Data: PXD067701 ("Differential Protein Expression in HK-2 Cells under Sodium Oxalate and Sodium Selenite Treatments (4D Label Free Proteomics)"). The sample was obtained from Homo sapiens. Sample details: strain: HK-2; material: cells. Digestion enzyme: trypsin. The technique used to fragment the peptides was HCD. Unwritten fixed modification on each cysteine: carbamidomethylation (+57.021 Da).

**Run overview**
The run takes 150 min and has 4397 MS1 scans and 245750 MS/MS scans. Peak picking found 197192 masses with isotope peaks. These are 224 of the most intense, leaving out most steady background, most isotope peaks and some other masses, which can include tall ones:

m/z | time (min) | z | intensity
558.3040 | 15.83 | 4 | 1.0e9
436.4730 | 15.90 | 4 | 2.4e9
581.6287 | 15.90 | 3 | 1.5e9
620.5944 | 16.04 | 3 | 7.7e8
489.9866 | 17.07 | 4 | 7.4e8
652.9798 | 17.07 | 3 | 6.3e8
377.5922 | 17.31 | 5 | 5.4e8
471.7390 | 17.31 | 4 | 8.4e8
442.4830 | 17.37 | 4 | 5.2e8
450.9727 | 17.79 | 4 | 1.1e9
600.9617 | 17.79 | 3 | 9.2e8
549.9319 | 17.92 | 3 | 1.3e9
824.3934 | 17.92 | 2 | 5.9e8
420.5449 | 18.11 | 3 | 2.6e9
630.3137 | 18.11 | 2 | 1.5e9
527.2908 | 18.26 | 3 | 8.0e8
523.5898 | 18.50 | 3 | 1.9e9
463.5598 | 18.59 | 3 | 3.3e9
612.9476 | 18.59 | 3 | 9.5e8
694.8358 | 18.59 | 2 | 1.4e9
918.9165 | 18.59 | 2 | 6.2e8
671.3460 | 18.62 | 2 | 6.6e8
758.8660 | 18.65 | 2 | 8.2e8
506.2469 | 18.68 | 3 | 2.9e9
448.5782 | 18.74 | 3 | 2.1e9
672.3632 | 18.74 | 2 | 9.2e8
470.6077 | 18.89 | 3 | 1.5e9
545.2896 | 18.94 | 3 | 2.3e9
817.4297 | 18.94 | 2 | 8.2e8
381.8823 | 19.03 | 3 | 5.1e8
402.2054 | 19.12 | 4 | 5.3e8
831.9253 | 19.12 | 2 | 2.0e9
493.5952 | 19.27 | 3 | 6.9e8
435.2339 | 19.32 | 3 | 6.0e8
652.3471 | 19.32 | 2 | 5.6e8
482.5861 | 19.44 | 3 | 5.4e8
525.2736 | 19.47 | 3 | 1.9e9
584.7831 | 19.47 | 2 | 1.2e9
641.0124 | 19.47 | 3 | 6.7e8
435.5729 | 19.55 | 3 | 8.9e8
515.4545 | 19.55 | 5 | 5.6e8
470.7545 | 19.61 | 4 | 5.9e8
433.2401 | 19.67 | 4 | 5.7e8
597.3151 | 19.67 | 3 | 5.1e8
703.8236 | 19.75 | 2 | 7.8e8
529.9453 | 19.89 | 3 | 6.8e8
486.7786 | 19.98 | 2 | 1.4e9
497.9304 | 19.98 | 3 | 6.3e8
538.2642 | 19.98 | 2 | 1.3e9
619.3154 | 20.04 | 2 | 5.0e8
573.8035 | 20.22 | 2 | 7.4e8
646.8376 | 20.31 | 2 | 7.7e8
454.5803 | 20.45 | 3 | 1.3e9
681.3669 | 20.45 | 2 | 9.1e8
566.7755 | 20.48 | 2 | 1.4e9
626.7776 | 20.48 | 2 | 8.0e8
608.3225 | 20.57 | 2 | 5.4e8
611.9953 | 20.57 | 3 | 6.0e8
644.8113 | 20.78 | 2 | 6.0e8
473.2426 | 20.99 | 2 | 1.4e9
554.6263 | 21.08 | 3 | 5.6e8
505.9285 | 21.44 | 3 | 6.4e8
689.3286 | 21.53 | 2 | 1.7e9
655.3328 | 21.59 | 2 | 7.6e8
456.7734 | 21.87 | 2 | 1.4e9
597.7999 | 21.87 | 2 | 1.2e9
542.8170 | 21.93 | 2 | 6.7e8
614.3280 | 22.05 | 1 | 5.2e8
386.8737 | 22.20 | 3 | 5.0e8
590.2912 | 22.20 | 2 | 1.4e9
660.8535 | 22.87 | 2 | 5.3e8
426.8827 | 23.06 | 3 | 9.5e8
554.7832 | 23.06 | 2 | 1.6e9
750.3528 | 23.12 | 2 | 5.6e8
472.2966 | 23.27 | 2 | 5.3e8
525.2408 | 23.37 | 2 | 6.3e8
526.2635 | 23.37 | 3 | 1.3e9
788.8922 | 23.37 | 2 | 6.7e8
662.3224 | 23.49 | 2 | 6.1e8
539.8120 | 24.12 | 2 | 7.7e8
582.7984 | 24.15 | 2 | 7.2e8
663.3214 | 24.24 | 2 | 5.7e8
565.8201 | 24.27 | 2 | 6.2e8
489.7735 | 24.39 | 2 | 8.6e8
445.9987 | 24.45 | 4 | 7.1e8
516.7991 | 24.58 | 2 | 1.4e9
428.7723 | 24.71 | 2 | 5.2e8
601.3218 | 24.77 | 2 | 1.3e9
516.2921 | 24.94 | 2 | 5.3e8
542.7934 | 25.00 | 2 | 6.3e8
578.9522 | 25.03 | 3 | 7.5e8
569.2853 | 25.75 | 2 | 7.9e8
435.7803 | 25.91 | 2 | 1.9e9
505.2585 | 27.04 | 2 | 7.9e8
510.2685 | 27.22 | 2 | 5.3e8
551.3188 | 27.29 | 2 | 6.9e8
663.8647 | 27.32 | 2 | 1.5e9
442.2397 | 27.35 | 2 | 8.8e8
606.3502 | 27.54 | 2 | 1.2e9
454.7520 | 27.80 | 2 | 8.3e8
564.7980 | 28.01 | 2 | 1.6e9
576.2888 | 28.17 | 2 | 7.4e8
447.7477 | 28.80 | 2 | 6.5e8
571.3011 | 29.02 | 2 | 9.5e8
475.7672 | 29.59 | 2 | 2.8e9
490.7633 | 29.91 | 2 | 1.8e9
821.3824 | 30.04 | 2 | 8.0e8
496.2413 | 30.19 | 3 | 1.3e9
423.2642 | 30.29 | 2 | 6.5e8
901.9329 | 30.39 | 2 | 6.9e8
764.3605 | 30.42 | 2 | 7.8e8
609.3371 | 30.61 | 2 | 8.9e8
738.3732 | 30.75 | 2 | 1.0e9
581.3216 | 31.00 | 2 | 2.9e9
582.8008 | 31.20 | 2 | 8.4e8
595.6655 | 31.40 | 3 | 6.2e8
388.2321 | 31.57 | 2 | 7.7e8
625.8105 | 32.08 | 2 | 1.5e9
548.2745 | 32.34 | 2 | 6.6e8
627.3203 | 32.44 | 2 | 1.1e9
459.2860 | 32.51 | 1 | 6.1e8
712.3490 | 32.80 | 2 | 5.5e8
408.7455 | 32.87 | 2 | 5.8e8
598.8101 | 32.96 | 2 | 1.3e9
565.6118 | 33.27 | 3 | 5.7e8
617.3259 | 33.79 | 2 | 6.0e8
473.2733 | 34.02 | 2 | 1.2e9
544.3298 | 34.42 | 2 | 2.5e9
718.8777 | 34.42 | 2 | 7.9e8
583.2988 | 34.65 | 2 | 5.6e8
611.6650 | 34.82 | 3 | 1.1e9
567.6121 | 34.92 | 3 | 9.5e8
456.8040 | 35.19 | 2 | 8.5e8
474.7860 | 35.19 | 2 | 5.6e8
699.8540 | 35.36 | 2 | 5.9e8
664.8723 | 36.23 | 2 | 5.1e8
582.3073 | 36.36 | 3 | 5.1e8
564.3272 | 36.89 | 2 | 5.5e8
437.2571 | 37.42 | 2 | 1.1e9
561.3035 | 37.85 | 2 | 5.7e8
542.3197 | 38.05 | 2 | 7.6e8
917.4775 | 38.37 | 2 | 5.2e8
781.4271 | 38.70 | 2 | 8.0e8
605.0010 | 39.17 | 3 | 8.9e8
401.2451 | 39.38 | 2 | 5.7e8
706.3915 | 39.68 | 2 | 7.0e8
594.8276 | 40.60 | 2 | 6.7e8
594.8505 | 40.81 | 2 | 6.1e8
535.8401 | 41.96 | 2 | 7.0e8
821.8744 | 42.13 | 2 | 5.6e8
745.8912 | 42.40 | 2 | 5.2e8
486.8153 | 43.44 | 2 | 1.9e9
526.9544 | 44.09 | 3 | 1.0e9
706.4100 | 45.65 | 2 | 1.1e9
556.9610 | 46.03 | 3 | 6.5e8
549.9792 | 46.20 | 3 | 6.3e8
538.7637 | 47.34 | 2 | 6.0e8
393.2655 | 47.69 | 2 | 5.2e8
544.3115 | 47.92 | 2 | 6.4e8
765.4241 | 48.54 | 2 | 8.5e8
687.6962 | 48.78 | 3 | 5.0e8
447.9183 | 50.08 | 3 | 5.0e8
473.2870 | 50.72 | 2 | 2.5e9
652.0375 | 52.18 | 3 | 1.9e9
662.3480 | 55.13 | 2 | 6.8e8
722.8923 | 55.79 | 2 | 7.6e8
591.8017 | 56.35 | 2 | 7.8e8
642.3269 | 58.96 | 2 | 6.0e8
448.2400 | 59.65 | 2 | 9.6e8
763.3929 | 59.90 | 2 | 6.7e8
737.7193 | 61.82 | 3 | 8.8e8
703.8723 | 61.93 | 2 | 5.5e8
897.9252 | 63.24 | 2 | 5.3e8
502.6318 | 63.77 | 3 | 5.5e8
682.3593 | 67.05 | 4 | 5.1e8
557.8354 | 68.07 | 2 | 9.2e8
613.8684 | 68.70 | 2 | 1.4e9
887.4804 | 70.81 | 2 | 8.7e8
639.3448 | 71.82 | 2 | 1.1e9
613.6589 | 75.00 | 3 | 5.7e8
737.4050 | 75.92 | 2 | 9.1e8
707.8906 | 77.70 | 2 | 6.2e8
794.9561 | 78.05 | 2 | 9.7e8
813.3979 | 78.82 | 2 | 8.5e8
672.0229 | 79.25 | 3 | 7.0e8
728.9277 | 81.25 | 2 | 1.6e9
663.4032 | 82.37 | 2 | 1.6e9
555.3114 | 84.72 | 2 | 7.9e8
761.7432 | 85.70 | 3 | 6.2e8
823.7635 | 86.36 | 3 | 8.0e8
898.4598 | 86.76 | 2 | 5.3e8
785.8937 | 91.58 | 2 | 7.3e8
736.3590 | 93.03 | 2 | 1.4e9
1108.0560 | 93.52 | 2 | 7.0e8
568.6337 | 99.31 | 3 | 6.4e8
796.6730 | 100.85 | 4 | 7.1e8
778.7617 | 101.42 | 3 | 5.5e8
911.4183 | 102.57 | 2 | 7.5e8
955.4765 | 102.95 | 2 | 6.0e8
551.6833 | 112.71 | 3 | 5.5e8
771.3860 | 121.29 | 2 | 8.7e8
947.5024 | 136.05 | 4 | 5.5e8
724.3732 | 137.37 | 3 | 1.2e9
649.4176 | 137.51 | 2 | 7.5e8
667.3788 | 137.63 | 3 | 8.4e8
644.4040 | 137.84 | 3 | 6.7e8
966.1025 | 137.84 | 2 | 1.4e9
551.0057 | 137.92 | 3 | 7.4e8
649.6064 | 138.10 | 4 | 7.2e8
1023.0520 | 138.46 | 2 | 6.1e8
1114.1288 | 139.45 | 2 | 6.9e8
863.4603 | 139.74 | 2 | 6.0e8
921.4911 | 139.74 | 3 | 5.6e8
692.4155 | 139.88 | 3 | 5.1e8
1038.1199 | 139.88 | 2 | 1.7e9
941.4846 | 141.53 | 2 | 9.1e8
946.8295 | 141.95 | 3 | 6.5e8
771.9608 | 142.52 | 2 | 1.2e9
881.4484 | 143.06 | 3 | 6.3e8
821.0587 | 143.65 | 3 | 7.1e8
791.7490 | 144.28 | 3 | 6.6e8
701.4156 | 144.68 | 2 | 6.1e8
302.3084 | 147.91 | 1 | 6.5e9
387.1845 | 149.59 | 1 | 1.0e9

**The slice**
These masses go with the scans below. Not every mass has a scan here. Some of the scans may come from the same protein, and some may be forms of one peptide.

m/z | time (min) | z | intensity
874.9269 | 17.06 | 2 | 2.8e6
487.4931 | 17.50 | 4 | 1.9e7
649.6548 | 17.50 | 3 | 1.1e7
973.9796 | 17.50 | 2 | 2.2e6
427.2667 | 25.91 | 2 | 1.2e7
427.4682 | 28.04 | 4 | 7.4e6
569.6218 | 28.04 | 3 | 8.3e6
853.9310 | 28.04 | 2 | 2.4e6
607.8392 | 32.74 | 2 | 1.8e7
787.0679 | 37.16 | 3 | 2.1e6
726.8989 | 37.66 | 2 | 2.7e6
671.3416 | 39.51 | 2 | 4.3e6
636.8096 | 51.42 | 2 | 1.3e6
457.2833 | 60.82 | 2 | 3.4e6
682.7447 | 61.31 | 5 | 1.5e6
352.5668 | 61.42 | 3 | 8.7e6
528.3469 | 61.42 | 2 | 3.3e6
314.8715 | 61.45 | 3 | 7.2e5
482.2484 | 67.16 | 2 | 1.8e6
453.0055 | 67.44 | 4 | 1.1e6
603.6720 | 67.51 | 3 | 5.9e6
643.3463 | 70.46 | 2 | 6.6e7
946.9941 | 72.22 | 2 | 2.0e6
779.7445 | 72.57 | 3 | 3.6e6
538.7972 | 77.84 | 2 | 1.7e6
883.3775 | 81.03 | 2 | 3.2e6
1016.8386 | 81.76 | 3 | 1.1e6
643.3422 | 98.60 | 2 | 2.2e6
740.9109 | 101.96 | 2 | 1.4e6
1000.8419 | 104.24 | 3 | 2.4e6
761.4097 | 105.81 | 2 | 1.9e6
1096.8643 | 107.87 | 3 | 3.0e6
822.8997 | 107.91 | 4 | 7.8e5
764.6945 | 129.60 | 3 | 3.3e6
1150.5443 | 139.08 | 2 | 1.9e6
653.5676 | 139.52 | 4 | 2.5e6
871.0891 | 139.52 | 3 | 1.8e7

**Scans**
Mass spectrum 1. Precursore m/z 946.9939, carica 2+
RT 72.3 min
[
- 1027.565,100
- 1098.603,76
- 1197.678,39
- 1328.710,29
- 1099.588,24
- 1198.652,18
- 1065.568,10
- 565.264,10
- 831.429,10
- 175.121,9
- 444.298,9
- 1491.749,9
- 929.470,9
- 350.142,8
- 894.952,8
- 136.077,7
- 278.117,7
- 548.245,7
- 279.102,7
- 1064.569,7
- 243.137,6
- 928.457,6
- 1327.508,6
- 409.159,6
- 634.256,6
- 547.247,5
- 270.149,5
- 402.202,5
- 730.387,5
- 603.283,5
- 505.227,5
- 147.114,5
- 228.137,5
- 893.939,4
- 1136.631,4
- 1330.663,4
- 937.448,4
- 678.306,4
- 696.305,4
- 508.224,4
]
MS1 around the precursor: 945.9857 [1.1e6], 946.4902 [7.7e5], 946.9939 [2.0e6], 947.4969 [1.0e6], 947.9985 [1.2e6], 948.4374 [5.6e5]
Match: SSINYMVAPVTGNDVGIR, probability 99%
Fragment ions: 175.121 -> y1+ +R | 444.298 -> y4+ +VGI | 730.387 -> y7+ +GND | 831.429 -> y8+ +T | 1027.565 -> y10+ +PV | 1098.603 -> y11+ +A | 1197.678 -> y12+ +V | 1328.710 -> y13+ +M | 1491.749 -> y14+ +Y | 402.202 -> b4+ | 565.264 -> b5+ +Y | 696.305 -> b6+ +M | 894.952 -> y17-NH3++ | 270.149 -> b3-H2O+ | 547.247 -> b5-H2O+ | 548.245 -> b5-NH3+ | 678.306 -> b6-H2O+ | 228.137 -> internal IN | 278.117 -> internal NY | 409.159 -> internal NYM | 508.224 -> internal NYMV | 136.077 -> immonium Y

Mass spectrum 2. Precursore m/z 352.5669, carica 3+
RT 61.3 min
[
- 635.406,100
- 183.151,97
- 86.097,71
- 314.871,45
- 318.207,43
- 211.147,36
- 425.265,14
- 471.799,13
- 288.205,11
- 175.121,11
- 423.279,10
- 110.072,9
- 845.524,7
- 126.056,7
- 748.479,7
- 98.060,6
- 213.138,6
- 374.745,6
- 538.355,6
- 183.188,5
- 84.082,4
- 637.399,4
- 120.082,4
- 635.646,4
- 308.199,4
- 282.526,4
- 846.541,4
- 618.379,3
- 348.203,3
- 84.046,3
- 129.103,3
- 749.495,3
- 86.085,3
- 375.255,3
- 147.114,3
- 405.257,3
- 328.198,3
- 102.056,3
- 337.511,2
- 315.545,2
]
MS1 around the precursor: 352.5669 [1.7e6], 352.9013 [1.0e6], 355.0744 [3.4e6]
Match: LPPLPLHIR, probability 99%
Fragment ions: 175.121 -> y1+ +R | 288.205 -> y2+ +I | 425.265 -> y3+ +H | 213.138 -> y3++ | 538.355 -> y4+ +L | 635.406 -> y5+ +P | 318.207 -> y5++ | 748.479 -> y6+ +L | 374.745 -> y6++ | 845.524 -> y7+ +P | 423.279 -> y7++ | 471.799 -> y8++ +P | 314.871 -> y8+++ | 211.147 -> b2+ +LP | 308.199 -> b3+ +P | 618.379 -> y5-NH3+ | 183.151 -> a2+ | 86.097 -> immonium L/I | 110.072 -> immonium H

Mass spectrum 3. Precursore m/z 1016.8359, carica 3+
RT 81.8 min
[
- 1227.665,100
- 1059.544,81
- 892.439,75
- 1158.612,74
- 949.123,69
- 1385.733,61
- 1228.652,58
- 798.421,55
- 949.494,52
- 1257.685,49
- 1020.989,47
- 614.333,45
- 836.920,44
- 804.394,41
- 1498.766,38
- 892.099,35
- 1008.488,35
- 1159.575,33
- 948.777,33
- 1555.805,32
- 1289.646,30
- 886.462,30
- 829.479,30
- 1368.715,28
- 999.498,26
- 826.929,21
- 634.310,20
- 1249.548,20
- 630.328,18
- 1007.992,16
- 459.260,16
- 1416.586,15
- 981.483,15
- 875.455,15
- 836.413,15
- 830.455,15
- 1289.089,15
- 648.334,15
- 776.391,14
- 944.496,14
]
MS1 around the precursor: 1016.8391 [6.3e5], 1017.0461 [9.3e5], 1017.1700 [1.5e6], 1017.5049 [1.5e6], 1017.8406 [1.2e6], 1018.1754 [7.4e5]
Match: GFP(+15.99)GPPGPDGLP(+15.99)GSMGPP(+15.99)GTPSVDHGFLVTR, probability 10%; or GFPGPP(+15.99)GPDGLP(+15.99)GSMGPP(+15.99)GTPSVDHGFLVTR, probability 10%; or GFP(+15.99)GPPGPDGLPGSM(+15.99)GPP(+15.99)GTPSVDHGFLVTR, probability 5%; or GFPGPP(+15.99)GPDGLPGSM(+15.99)GPP(+15.99)GTPSVDHGFLVTR, probability 5%
Fragment ions, assuming the first: 829.479 -> y7+ | 944.496 -> y8+ +D | 1227.665 -> y11+ +PSV | 614.333 -> y11++ | 1385.733 -> y13+ +GT | 1498.766 -> y14+ +P(+15.99) | 798.421 -> y15++ +P | 826.929 -> y16++ +G | 892.439 -> y17++ +M | 1020.989 -> y20++ +P(+15.99)GS | 1008.488 -> b11+ | 1368.715 -> y13-NH3+

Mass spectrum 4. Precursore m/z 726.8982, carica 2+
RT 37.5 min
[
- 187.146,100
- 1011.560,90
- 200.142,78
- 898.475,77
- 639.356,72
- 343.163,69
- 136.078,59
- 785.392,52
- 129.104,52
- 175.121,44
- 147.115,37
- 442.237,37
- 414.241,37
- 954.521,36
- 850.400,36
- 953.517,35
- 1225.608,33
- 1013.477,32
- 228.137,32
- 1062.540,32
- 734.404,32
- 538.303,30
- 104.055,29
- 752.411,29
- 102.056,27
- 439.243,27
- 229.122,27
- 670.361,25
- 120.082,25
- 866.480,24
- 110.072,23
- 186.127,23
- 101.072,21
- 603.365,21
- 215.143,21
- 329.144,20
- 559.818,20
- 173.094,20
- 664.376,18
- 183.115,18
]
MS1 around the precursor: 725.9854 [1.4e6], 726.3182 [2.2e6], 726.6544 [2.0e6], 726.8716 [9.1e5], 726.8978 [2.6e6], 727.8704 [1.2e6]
Match: LDNVLLDSEGHIK, probability 99%
Fragment ions: 147.115 -> y1+ +K | 670.361 -> y6+ | 785.392 -> y7+ +D | 898.475 -> y8+ +L | 1011.560 -> y9+ +L | 229.122 -> b2+ +LD | 343.163 -> b3+ +N | 442.237 -> b4+ +V | 129.104 -> y1-H2O+ | 414.241 -> a4+ | 102.056 -> immonium E | 110.072 -> immonium H

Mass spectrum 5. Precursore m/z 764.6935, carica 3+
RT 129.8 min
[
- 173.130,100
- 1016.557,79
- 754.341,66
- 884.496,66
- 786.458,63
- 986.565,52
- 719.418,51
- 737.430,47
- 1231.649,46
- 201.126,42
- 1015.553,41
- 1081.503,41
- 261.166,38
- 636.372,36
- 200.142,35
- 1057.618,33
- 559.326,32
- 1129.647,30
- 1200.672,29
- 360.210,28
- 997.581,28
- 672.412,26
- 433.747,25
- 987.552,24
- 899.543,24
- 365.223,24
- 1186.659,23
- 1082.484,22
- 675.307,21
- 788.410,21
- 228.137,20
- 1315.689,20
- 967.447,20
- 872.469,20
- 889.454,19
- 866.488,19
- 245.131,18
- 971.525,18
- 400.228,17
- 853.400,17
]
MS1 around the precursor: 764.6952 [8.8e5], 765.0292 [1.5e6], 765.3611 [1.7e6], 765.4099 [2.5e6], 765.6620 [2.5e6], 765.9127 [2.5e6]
Match: STMPFLFCNINNVCNFASR, probability 60%
Fragment ions: 754.341 -> y6+ | 853.400 -> y7+ +V | 967.447 -> y8+ +N | 1081.503 -> y9+ +N

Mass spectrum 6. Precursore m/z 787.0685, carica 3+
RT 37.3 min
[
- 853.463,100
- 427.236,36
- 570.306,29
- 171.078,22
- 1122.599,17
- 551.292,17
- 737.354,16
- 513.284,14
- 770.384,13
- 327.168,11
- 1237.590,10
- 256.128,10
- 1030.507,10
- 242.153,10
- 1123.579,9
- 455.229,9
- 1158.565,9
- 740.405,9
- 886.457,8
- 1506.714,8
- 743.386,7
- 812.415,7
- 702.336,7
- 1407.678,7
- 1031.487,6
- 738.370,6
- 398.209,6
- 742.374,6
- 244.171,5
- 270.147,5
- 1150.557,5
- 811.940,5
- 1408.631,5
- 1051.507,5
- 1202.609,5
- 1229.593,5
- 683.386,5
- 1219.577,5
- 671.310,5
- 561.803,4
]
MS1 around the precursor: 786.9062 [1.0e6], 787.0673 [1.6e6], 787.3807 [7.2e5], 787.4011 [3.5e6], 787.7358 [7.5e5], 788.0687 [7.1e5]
Match: GEP(+15.99)GPP(+15.99)GLP(+15.99)GSVGSP(+15.99)GVP(+15.99)GIGPP(+15.99)GAR, probability 30%
Fragment ions: 513.284 -> y5+ | 570.306 -> y6+ +G | 683.386 -> y7+ +I | 740.405 -> y8+ +G | 853.463 -> y9+ +P(+15.99) | 427.236 -> y9++ | 1122.599 -> y12+ +P(+15.99)GV | 561.803 -> y12++ | 737.354 -> b8+ | 1150.557 -> b13+ | 1237.590 -> b14+ +S | 1407.678 -> b16+ +P(+15.99)G | 1506.714 -> b17+ +V | 1219.577 -> b14-H2O+ | 171.078 -> internal P(+15.99)G | 270.147 -> internal P(+15.99)GV | 327.168 -> internal GVP(+15.99)G

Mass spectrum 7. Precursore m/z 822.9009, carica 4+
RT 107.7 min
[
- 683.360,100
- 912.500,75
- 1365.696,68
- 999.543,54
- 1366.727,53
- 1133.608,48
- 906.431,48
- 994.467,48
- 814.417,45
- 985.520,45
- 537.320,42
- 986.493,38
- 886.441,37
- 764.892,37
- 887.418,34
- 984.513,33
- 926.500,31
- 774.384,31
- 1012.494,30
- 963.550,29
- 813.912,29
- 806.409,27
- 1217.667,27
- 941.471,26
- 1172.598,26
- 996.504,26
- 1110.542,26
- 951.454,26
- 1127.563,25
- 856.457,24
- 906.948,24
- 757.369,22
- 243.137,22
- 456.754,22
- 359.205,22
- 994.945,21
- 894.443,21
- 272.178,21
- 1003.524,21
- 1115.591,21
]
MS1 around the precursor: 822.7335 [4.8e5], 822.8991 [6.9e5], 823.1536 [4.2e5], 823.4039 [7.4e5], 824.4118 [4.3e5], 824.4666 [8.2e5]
Match: ATLDEEDLVDSLSEGDAYPNGLQVNFHSPR, probability 90%
Fragment ions: 272.178 -> y2+ +PR | 359.205 -> y3+ +S | 757.369 -> y6+ +NFH | 856.457 -> y7+ +V | 984.513 -> y8+ +Q | 1365.696 -> y12+ | 683.360 -> y12++ | 764.892 -> y13++ +Y | 886.441 -> y16++ +GDA | 994.467 -> y18++ +SE | 887.418 -> b8+ | 986.493 -> b9+ +V

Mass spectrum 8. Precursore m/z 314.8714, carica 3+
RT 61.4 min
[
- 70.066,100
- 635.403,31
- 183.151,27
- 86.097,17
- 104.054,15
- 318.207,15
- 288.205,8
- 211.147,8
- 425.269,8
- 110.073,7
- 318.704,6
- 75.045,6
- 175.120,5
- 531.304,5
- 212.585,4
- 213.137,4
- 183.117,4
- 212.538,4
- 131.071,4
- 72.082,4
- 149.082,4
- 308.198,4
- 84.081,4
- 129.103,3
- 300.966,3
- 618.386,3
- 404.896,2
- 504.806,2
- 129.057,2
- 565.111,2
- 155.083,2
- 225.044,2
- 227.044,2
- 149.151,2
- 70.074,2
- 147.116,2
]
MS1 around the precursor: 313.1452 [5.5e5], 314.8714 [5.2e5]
Against scan 2, the neutral mass is about 113.09 Da lighter. Recurring here: scan 2's y1+, y2+, y3+, y3++, y5+ and y5++.
Match: PPLPLHIR, probability 85%
Fragment ions: 175.120 -> y1+ +R | 288.205 -> y2+ +I | 425.269 -> y3+ +H | 213.137 -> y3++ | 635.403 -> y5+ +PL | 318.207 -> y5++ | 308.198 -> b3+ +PPL | 618.386 -> y5-NH3+ | 183.151 -> internal PL-CO | 211.147 -> internal PL | 70.066 -> immonium P | 86.097 -> immonium L/I | 110.073 -> immonium H

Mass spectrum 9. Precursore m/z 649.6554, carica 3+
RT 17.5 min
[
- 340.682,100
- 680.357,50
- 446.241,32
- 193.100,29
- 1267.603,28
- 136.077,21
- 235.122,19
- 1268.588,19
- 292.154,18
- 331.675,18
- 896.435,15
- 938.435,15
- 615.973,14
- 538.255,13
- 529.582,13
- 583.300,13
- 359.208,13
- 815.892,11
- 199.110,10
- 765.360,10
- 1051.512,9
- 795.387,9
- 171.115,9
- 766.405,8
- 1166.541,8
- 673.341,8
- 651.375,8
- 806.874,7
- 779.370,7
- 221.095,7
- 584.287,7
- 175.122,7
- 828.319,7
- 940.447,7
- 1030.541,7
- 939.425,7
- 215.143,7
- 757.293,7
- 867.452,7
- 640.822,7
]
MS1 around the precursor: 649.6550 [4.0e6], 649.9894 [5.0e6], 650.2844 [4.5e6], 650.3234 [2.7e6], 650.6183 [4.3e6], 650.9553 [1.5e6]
Match: TPESSHEGLITDPHSPSR, probability 99%
Fragment ions: 175.122 -> y1+ +R | 359.208 -> y3+ +PS | 446.241 -> y4+ +S | 583.300 -> y5+ +H | 292.154 -> y5++ | 680.357 -> y6+ +P | 340.682 -> y6++ | 795.387 -> y7+ +D | 896.435 -> y8+ +T | 615.973 -> y17+++ | 199.110 -> b2+ +TP | 938.435 -> b9+ | 1051.512 -> b10+ +I | 1267.603 -> b12+ +TD | 331.675 -> y6-H2O++ | 171.115 -> a2+ | 215.143 -> internal IT | 235.122 -> internal PH

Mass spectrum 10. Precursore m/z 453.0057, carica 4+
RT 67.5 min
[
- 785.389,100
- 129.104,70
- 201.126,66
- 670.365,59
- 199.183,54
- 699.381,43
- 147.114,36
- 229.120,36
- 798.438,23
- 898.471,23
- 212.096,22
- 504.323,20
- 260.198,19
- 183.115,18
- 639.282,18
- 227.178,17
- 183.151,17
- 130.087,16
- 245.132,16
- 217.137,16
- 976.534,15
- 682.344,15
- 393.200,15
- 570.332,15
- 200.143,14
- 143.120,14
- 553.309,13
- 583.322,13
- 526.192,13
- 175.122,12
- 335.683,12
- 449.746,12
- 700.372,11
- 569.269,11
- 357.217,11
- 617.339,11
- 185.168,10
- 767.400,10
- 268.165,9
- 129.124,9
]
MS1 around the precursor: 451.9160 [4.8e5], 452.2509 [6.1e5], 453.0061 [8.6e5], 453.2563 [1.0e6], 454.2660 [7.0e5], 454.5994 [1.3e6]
Compared with scan 4, this peptide measures about 356.21 Da heavier. The peaks in common include scan 4's y1+, y6+, y7+ and y8+. Moved by the same mass: that scan's b3+ to 699.381 (b6+ here), b4+ to 798.438 (b7+ here).
Match: DLKLDNVLLDSEGHIK, probability 99%
Fragment ions: 147.114 -> y1+ +K | 260.198 -> y2+ +I | 583.322 -> y5+ +EGH | 670.365 -> y6+ +S | 335.683 -> y6++ | 785.389 -> y7+ +D | 393.200 -> y7++ | 898.471 -> y8+ +L | 449.746 -> y8++ | 229.120 -> b2+ +DL | 357.217 -> b3+ +K | 699.381 -> b6+ +LDN | 798.438 -> b7+ +V | 570.332 -> b10++ +LLD | 129.104 -> y1-H2O+ | 130.087 -> y1-NH3+ | 682.344 -> b6-NH3+ | 201.126 -> a2+ | 199.183 -> internal LL-CO | 227.178 -> internal LL

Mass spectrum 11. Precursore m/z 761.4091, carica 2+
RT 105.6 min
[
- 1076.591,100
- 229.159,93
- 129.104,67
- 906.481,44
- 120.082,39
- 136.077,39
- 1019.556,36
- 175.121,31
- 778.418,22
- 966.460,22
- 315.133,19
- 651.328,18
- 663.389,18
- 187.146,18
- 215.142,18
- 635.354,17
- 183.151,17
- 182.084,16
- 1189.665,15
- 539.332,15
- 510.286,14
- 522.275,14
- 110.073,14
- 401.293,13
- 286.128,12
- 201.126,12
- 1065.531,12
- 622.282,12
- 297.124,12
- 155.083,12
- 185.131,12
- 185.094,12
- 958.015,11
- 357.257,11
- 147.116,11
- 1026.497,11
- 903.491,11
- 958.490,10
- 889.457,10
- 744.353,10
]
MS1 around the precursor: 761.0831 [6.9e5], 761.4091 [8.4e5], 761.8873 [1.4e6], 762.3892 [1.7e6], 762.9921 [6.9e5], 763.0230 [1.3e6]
Match: ASSSLGLQDFDLLR, probability 99%
Fragment ions: 175.121 -> y1+ +R | 401.293 -> y3+ +LL | 663.389 -> y5+ +FD | 778.418 -> y6+ +D | 906.481 -> y7+ +Q | 1019.556 -> y8+ +L | 510.286 -> y8++ | 1076.591 -> y9+ +G | 1189.665 -> y10+ +L | 889.457 -> y7-NH3+ | 315.133 -> b4-H2O+ | 201.126 -> internal SL | 120.082 -> immonium F

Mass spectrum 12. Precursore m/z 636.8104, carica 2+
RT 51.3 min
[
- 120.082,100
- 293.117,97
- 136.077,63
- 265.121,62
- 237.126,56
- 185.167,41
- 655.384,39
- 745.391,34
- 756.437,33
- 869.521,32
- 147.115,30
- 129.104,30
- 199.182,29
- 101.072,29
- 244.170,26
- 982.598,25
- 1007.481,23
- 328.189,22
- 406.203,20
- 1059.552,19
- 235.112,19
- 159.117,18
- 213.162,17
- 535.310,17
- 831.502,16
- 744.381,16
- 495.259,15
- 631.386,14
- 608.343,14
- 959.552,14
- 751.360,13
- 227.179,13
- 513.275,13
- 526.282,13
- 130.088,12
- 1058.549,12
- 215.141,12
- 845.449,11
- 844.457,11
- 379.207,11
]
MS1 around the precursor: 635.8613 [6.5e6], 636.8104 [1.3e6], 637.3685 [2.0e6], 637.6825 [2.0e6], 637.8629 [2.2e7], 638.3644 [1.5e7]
Match: unidentified

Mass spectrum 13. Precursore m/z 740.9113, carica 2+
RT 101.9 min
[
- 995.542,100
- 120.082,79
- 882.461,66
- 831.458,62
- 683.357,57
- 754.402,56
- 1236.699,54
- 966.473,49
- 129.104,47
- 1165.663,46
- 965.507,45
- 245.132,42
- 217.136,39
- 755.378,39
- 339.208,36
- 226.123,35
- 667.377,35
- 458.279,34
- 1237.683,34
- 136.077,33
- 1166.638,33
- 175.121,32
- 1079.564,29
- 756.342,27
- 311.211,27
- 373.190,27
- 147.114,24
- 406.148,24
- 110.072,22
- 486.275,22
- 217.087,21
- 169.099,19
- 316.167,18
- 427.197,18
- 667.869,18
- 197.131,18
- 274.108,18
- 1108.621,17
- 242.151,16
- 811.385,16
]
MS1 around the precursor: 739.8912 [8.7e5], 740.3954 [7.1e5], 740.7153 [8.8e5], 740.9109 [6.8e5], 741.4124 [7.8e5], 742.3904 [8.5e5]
Match: FPAGILQAPFYTR, probability 99%
Fragment ions: 175.121 -> y1+ +R | 683.357 -> y5+ | 754.402 -> y6+ +A | 882.461 -> y7+ +Q | 995.542 -> y8+ +L | 1108.621 -> y9+ +I | 1165.663 -> y10+ +G | 1236.699 -> y11+ +A | 667.377 -> y12++ +P | 245.132 -> b2+ +FP | 316.167 -> b3+ +A | 373.190 -> b4+ +G | 486.275 -> b5+ +I | 217.136 -> a2+ | 458.279 -> a5+ | 169.099 -> internal PA | 226.123 -> internal PAG | 242.151 -> internal LQ | 339.208 -> internal PAGI | 120.082 -> immonium F | 136.077 -> immonium Y

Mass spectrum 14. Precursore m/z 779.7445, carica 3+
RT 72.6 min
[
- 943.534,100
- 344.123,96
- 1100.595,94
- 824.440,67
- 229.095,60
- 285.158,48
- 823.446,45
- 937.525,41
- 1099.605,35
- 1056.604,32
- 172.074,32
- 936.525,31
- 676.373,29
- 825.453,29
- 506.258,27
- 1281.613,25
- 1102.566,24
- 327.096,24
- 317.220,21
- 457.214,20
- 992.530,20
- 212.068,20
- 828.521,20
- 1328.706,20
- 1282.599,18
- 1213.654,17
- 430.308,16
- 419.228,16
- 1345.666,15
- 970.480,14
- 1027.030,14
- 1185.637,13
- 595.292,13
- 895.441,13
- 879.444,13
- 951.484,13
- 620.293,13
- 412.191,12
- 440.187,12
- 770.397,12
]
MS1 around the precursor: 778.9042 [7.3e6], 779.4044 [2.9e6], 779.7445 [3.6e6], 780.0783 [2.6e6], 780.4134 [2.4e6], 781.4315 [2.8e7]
Match: NGLLTEHNICEIN(+0.98)GQNVIGLK, probability 75%; or NGLLTEHNICEINGQN(+0.98)VIGLK, probability 15%; or NGLLTEHNICEINGQ(+0.98)NVIGLK, probability 5%
Fragment ions, assuming the first: 317.220 -> y3+ +GLK | 430.308 -> y4+ +I | 943.534 -> y9+ | 1056.604 -> y10+ +I | 1185.637 -> y11+ +E | 1345.666 -> y12+ +C | 970.480 -> y17++ | 1027.030 -> y18++ +L | 172.074 -> b2+ +NG | 285.158 -> b3+ +L | 879.444 -> b8+ | 992.530 -> b9+ +I | 1281.613 -> b11+ +CE

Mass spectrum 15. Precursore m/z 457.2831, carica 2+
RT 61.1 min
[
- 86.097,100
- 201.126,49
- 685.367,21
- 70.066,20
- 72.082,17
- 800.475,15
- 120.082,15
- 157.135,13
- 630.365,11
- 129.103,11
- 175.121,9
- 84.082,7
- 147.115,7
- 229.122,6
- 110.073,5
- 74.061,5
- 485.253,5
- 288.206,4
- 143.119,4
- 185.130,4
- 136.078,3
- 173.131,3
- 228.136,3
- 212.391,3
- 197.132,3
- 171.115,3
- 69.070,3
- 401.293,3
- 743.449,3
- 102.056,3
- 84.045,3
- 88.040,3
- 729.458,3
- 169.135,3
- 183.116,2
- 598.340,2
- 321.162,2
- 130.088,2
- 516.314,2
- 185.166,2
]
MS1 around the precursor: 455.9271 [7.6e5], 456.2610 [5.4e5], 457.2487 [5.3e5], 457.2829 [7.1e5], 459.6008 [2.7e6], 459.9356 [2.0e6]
Match: IGINDIIR, probability 99%
Fragment ions: 175.121 -> y1+ +R | 288.206 -> y2+ +I | 401.293 -> y3+ +I | 516.314 -> y4+ +D | 630.365 -> y5+ +N | 743.449 -> y6+ +I | 800.475 -> y7+ +G | 171.115 -> b2+ +IG | 143.119 -> a2+ | 201.126 -> internal DI-CO | 228.136 -> internal IN | 229.122 -> internal DI | 86.097 -> immonium L/I | 88.040 -> immonium D

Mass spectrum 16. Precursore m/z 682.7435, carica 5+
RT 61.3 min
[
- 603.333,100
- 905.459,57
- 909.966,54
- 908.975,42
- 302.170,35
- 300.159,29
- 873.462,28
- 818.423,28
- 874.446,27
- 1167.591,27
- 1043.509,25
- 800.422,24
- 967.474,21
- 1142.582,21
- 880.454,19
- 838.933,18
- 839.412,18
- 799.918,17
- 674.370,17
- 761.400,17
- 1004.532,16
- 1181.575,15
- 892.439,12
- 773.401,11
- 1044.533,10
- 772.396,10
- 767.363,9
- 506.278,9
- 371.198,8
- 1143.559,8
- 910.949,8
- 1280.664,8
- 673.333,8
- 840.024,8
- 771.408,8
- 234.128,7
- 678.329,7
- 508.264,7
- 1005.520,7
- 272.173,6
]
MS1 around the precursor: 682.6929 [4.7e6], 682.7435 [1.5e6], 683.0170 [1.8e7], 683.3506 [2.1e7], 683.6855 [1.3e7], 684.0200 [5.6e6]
Match: unknown

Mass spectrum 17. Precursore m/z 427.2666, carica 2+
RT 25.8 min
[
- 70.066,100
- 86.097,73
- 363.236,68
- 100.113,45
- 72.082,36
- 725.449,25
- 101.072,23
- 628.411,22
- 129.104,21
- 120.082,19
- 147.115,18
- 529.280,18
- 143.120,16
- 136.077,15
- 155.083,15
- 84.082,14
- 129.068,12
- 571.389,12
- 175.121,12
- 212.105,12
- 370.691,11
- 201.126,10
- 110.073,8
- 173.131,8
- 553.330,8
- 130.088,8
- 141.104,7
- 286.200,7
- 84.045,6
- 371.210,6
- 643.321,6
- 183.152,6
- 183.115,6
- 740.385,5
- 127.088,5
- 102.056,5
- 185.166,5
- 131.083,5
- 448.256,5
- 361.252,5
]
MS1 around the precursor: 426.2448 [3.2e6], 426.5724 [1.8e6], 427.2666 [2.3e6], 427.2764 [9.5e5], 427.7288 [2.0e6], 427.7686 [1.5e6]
Match: GAPGPLTLK, probability 98%
Fragment ions: 147.115 -> y1+ +K | 361.252 -> y3+ +TL | 571.389 -> y5+ +PL | 286.200 -> y5++ | 628.411 -> y6+ +G | 363.236 -> y7++ +P | 129.068 -> b2+ +GA | 129.104 -> y1-H2O+ | 130.088 -> y1-NH3+ | 101.072 -> a2+ | 127.088 -> internal PG-CO | 155.083 -> internal PG | 70.066 -> immonium P | 84.082 -> immonium K-NH3 | 86.097 -> immonium L/I

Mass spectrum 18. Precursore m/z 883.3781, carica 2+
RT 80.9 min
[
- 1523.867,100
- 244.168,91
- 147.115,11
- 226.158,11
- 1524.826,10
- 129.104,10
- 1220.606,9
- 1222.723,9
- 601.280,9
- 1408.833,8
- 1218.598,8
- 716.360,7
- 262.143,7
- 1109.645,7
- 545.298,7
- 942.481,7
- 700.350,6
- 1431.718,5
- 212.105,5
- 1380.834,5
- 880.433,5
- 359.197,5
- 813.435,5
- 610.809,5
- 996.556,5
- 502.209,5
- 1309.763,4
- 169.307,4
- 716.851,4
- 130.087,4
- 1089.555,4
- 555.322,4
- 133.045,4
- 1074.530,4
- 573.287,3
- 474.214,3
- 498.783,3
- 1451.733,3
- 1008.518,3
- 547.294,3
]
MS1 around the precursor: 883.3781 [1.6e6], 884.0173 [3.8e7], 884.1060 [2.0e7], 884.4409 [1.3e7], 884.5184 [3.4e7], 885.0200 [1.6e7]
Match: DMCSFDNEQLFTMK, probability 60%
Fragment ions: 147.115 -> y1+ +K | 129.104 -> y1-H2O+ | 130.087 -> y1-NH3+ | 133.045 -> immonium C(cam)

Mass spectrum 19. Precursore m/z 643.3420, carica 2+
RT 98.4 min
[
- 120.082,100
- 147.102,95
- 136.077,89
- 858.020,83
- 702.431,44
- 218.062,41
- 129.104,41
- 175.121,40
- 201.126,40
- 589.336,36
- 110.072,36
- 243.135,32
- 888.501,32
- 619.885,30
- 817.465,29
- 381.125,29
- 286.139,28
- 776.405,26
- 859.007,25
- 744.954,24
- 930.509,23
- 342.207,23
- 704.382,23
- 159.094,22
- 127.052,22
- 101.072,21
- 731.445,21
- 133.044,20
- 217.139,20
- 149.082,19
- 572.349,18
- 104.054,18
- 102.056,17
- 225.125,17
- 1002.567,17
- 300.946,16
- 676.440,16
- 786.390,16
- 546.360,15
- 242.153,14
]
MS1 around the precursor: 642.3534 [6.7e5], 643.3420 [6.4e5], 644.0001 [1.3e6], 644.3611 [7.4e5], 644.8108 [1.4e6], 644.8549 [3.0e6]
Match: YSFWLATIER, probability 40%
Fragment ions: 175.121 -> y1+ +R | 589.336 -> y5+ | 888.501 -> y7+ +WL | 102.056 -> immonium E | 120.082 -> immonium F | 136.077 -> immonium Y | 159.094 -> immonium W

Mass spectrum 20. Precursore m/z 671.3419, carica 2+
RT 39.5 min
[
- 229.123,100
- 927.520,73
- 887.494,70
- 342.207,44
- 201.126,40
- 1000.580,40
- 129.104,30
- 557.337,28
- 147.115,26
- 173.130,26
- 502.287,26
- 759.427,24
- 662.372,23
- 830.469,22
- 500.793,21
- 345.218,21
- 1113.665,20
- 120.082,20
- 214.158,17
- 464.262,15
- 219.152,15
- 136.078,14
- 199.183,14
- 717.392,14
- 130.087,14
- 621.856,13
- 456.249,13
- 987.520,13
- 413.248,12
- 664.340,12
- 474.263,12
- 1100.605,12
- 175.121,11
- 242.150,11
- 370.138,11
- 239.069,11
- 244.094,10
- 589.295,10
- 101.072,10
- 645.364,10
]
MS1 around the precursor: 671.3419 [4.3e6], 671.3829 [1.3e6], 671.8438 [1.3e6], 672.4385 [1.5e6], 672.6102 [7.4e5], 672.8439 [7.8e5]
Match: DAGGNPASGLPMVR, probability 90%
Fragment ions: 175.121 -> y1+ +R | 502.287 -> y4+ +PMV | 759.427 -> y7+ +SGL | 830.469 -> y8+ +A | 927.520 -> y9+ +P | 464.262 -> y9++ | 244.094 -> b3+ +DAG

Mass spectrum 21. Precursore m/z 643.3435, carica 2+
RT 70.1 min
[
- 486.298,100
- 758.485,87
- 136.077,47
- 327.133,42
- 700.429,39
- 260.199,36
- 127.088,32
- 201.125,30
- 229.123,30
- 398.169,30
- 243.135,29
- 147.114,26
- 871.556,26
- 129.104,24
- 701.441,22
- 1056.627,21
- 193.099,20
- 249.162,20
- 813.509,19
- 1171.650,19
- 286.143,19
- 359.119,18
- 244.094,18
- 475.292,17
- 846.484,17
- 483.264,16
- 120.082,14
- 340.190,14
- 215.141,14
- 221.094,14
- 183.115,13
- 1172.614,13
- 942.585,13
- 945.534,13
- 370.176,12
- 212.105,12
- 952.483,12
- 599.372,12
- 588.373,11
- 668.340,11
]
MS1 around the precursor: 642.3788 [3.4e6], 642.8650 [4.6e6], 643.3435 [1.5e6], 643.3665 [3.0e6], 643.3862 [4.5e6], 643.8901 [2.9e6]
Match: GYLNYMVQLGK, probability 40%
Fragment ions: 147.114 -> y1+ +K | 952.483 -> y8+ | 221.094 -> b2+ +GY | 129.104 -> y1-H2O+ | 193.099 -> a2+ | 136.077 -> immonium Y

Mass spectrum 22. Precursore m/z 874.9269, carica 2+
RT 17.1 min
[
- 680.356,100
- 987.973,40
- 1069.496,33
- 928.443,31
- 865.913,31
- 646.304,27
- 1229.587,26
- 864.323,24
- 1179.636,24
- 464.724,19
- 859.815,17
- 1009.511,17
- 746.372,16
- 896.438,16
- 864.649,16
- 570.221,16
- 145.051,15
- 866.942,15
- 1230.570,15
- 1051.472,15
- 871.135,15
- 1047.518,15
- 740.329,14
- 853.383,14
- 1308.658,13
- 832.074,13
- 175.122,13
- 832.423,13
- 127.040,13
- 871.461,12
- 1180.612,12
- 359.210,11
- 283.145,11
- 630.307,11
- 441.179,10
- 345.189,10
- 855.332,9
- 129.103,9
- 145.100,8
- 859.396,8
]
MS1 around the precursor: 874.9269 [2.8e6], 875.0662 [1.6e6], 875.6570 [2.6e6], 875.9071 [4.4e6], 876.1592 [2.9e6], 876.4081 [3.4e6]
Relative to scan 9, the neutral mass is about 198.11 Da lighter. Recurring here: scan 9's y1+, y3+, y6+ and y8+. Shifted by that mass: that scan's b9+ to 740.329 (b7+ here), b12+ to 1069.496 (b10+ here).
Match: ESSHEGLITDPHSPSR, probability 90%
Fragment ions: 175.122 -> y1+ +R | 359.210 -> y3+ +PS | 680.356 -> y6+ +PHS | 896.438 -> y8+ +TD | 1009.511 -> y9+ +I | 1179.636 -> y11+ +GL | 1308.658 -> y12+ +E | 441.179 -> b4+ | 570.221 -> b5+ +E | 740.329 -> b7+ +GL | 1069.496 -> b10+ +ITD | 1051.472 -> b10-H2O+ | 865.913 -> precursor-H2O++

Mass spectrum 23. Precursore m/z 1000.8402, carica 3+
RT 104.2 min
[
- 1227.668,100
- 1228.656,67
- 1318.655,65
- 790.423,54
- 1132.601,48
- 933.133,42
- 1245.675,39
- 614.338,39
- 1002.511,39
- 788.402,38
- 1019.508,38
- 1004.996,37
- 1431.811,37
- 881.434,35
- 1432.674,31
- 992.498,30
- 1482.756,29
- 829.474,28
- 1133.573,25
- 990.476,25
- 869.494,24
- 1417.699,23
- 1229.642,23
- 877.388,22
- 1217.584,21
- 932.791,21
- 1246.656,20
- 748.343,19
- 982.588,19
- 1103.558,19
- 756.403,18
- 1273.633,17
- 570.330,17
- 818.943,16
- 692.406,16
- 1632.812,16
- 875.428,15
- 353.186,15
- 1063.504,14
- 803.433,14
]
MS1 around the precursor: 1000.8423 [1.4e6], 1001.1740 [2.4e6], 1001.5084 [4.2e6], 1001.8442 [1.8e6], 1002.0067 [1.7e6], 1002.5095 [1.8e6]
Match: GFPGPPGPDGLPGSMGPPGTPSVDHGFLVTR, probability 60%
Fragment ions: 692.406 -> y6+ | 829.474 -> y7+ +H | 1227.668 -> y11+ | 614.338 -> y11++ | 1482.756 -> y14+ +PGT | 790.423 -> y15++ +P | 818.943 -> y16++ +G | 1004.996 -> y20++ | 992.498 -> b11+ | 875.428 -> y17-H2O++ | 353.186 -> internal PPGT

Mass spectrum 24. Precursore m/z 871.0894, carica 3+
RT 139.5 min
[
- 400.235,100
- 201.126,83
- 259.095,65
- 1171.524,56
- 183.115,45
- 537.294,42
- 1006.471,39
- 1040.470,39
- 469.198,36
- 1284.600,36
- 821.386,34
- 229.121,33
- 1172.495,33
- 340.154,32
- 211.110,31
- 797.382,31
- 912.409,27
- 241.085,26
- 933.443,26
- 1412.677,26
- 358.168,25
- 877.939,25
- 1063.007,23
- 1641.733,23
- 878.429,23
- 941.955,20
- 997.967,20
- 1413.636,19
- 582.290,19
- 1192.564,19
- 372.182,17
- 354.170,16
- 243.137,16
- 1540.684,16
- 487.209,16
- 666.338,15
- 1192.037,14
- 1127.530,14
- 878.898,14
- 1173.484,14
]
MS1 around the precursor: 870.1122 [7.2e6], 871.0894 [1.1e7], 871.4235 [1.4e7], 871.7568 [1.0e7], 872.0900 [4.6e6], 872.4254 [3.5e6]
Match: EVEELEQLTQQLMQDMEHPQR, probability 99%
Fragment ions: 400.235 -> y3+ +PQR | 537.294 -> y4+ +H | 666.338 -> y5+ +E | 797.382 -> y6+ +M | 912.409 -> y7+ +D | 1040.470 -> y8+ +Q | 1171.524 -> y9+ +M | 1284.600 -> y10+ +L | 1412.677 -> y11+ +Q | 1540.684 -> y12+ +Q | 1641.733 -> y13+ +T | 821.386 -> y13++ | 877.939 -> y14++ +L | 941.955 -> y15++ +Q | 1006.471 -> y16++ +E | 1063.007 -> y17++ +L | 1127.530 -> y18++ +E | 229.121 -> b2+ +EV | 358.168 -> b3+ +E | 487.209 -> b4+ +E | 933.443 -> y15-NH3++ | 997.967 -> y16-NH3++ | 211.110 -> b2-H2O+ | 340.154 -> b3-H2O+ | 469.198 -> b4-H2O+ | 582.290 -> b5-H2O+ | 201.126 -> a2+ | 241.085 -> internal EE-H2O | 243.137 -> internal EL | 259.095 -> internal EE | 354.170 -> internal EEL-H2O | 372.182 -> internal EEL

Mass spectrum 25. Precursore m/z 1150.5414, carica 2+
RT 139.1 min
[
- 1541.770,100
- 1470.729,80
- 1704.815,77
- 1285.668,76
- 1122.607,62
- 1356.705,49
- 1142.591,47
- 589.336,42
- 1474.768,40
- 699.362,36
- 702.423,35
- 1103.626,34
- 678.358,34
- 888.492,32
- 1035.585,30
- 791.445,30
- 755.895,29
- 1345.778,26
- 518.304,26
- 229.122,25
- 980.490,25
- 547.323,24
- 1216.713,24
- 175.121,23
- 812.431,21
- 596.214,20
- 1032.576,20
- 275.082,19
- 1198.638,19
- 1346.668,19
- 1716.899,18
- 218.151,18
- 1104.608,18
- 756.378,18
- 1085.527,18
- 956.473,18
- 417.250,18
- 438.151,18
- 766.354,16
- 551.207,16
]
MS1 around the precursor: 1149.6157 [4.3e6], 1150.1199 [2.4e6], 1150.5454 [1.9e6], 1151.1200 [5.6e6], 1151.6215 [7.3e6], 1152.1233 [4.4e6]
Match: GTCNYYANAYSFWLATIER, probability 99%
Fragment ions: 175.121 -> y1+ +R | 417.250 -> y3+ +IE | 518.304 -> y4+ +T | 589.336 -> y5+ +A | 702.423 -> y6+ +L | 888.492 -> y7+ +W | 1035.585 -> y8+ +F | 1122.607 -> y9+ +S | 1285.668 -> y10+ +Y | 1356.705 -> y11+ +A | 1470.729 -> y12+ +N | 1541.770 -> y13+ +A | 1704.815 -> y14+ +Y | 596.214 -> b5+ | 1104.608 -> y9-H2O+ | 275.082 -> internal CN | 438.151 -> internal CNY

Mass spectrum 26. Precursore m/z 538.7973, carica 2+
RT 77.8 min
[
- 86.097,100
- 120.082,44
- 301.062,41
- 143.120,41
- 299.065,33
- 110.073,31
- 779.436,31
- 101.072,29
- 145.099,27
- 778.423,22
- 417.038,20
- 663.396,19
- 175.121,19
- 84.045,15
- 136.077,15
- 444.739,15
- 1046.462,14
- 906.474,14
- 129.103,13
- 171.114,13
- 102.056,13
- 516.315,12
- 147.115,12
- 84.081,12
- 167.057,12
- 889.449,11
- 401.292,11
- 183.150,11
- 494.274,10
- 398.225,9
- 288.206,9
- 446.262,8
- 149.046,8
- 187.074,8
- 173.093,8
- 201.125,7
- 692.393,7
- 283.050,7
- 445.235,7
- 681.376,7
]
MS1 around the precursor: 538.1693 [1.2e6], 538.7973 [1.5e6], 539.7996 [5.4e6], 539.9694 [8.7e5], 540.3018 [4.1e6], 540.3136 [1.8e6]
Compared with scan 11, this peptide measures about 445.22 Da lighter. The peaks in common include that scan's y1+, y3+, y5+, y6+ and y7+.
Match: GLQDFDLLR, probability 98%
Fragment ions: 175.121 -> y1+ +R | 288.206 -> y2+ +L | 401.292 -> y3+ +L | 516.315 -> y4+ +D | 663.396 -> y5+ +F | 778.423 -> y6+ +D | 906.474 -> y7+ +Q | 171.114 -> b2+ +GL | 889.449 -> y7-NH3+ | 444.739 -> y7-H2O++ | 445.235 -> y7-NH3++ | 143.120 -> a2+ | 84.045 -> immonium Q-NH3 | 86.097 -> immonium L/I | 101.072 -> immonium Q | 120.082 -> immonium F

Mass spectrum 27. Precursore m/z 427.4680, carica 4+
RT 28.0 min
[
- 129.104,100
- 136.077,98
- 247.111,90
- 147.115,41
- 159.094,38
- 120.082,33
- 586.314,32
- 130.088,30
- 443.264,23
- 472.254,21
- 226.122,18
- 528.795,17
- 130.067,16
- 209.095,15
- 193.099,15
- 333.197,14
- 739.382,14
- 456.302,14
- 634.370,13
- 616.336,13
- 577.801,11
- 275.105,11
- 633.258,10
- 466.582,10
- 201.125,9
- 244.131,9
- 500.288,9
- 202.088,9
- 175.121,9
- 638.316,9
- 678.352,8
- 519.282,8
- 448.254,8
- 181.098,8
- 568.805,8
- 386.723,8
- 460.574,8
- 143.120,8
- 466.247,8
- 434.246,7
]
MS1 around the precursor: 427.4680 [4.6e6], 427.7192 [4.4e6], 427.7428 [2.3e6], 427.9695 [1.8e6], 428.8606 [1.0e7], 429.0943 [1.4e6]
Match: EYDKDGNLRPWWK, probability 99%
Fragment ions: 147.115 -> y1+ +K | 333.197 -> y2+ +W | 519.282 -> y3+ +W | 616.336 -> y4+ +P | 386.723 -> y5++ +R | 443.264 -> y6++ +L | 500.288 -> y7++ +N | 528.795 -> y8++ +G | 586.314 -> y9++ +D | 472.254 -> y11+++ +DK | 129.104 -> y1-H2O+ | 130.088 -> y1-NH3+ | 577.801 -> y9-NH3++ | 275.105 -> b2-H2O+ | 633.258 -> b5-H2O+ | 136.077 -> immonium Y | 159.094 -> immonium W

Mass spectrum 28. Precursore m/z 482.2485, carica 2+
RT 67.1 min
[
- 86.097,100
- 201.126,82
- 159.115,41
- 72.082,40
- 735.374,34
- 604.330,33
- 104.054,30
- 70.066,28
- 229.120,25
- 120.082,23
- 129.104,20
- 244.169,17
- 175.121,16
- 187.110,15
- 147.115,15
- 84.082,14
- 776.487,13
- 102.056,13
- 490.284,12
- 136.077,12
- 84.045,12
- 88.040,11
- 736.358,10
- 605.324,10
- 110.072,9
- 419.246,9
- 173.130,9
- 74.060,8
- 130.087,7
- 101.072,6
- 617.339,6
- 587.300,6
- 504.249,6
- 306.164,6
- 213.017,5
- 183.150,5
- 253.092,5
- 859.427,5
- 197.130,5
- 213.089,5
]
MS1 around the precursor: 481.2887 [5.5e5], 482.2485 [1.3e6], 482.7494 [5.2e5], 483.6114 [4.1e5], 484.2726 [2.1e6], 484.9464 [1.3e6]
Match: DLMNALMR, probability 99%
Fragment ions: 175.121 -> y1+ +R | 306.164 -> y2+ +M | 419.246 -> y3+ +L | 490.284 -> y4+ +A | 604.330 -> y5+ +N | 735.374 -> y6+ +M | 229.120 -> b2+ +DL | 587.300 -> y5-NH3+ | 88.040 -> a1+ | 201.126 -> a2+ | 86.097 -> immonium L/I | 104.054 -> immonium M

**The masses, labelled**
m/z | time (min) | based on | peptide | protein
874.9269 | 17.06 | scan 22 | ESSHEGLITDPHSPSR | ECE1
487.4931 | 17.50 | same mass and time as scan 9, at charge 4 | TPESSHEGLITDPHSPSR | ECE1
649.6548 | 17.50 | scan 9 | TPESSHEGLITDPHSPSR | ECE1
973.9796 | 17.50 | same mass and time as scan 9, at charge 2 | TPESSHEGLITDPHSPSR | ECE1
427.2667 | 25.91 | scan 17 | GAPGPLTLK | ZYX
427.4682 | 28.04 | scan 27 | EYDKDGNLRPWWK | ECE1
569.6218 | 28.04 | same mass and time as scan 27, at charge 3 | EYDKDGNLRPWWK | ECE1
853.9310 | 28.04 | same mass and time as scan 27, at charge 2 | EYDKDGNLRPWWK | ECE1
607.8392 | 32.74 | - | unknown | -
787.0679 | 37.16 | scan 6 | GEP(+15.99)GPP(+15.99)GLP(+15.99)GSVGSP(+15.99)GVP(+15.99)GIGPP(+15.99)GAR (only a guess) | COL4A1, if the peptide is right
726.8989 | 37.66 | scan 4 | LDNVLLDSEGHIK | PRKCI
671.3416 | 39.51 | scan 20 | DAGGNPASGLPMVR | ARHGEF16
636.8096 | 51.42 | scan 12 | unknown | -
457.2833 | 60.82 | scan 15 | IGINDIIR | MAPK1
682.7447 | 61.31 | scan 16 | unknown | -
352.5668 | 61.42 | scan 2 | LPPLPLHIR | PHACTR4
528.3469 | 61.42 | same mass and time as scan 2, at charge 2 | LPPLPLHIR | PHACTR4
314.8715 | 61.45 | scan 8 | PPLPLHIR | PHACTR4
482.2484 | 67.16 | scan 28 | DLMNALMR | STRBP
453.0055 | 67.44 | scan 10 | DLKLDNVLLDSEGHIK | PRKCI
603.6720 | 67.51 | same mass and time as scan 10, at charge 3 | DLKLDNVLLDSEGHIK | PRKCI
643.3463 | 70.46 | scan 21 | GYLNYMVQLGK (only a guess) | ECE1, if the peptide is right
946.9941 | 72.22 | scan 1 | SSINYMVAPVTGNDVGIR | SDCBP
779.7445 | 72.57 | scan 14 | NGLLTEHNICEIN(+0.98)GQNVIGLK (site uncertain) | SDCBP
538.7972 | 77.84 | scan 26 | GLQDFDLLR | PRKCI (or a close relative)
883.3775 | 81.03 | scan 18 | DMCSFDNEQLFTMK (uncertain) | PRKCI, if the peptide is right
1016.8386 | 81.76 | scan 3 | GFP(+15.99)GPPGPDGLP(+15.99)GSMGPP(+15.99)GTPSVDHGFLVTR (only a guess) | COL4A1, if the peptide is right
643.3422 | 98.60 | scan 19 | YSFWLATIER (only a guess) | COL4A1, if the peptide is right
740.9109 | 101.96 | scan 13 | FPAGILQAPFYTR | ECE1
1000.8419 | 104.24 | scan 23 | GFPGPPGPDGLPGSMGPPGTPSVDHGFLVTR (uncertain) | COL4A1, if the peptide is right
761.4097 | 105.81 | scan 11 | ASSSLGLQDFDLLR | PRKCI
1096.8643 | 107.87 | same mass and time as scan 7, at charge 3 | ATLDEEDLVDSLSEGDAYPNGLQVNFHSPR | ECE1
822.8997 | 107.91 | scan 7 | ATLDEEDLVDSLSEGDAYPNGLQVNFHSPR | ECE1
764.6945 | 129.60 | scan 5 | STMPFLFCNINNVCNFASR (uncertain) | COL4A1, if the peptide is right
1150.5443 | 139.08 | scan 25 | GTCNYYANAYSFWLATIER | COL4A1
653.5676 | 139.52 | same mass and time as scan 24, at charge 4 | EVEELEQLTQQLMQDMEHPQR | ZYX
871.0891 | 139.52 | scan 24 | EVEELEQLTQQLMQDMEHPQR | ZYX

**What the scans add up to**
- Scans 1 and 14: 2 peptides of Syntenin-1 (SDCBP, O00560). These scans cover residues 87-104 and 230-250 of its 298 residues.
- Scans 2 and 8: 2 peptides of Phosphatase and actin regulator 4 (PHACTR4, Q8IZ21). These scans cover residues 412-420 of its 702 residues.
- Scans 4, 10, 11 and 26: 4 peptides of Protein kinase C iota type (PRKCI, P41743). These scans cover residues 245-258 and 378-393 of its 596 residues. 1 of the peptides could also come from a close relative. Scan 18 may belong here too.
- Scans 7, 9, 13, 22 and 27: 5 peptides of Endothelin-converting enzyme 1 (ECE1, P42892). These scans cover residues 24-53, 578-590, 619-631 and 719-736 of its 770 residues. Scan 21 may belong here too.
- Scans 17 and 24: 2 peptides of Zyxin (ZYX, Q15942). These scans cover residues 346-375 of its 572 residues.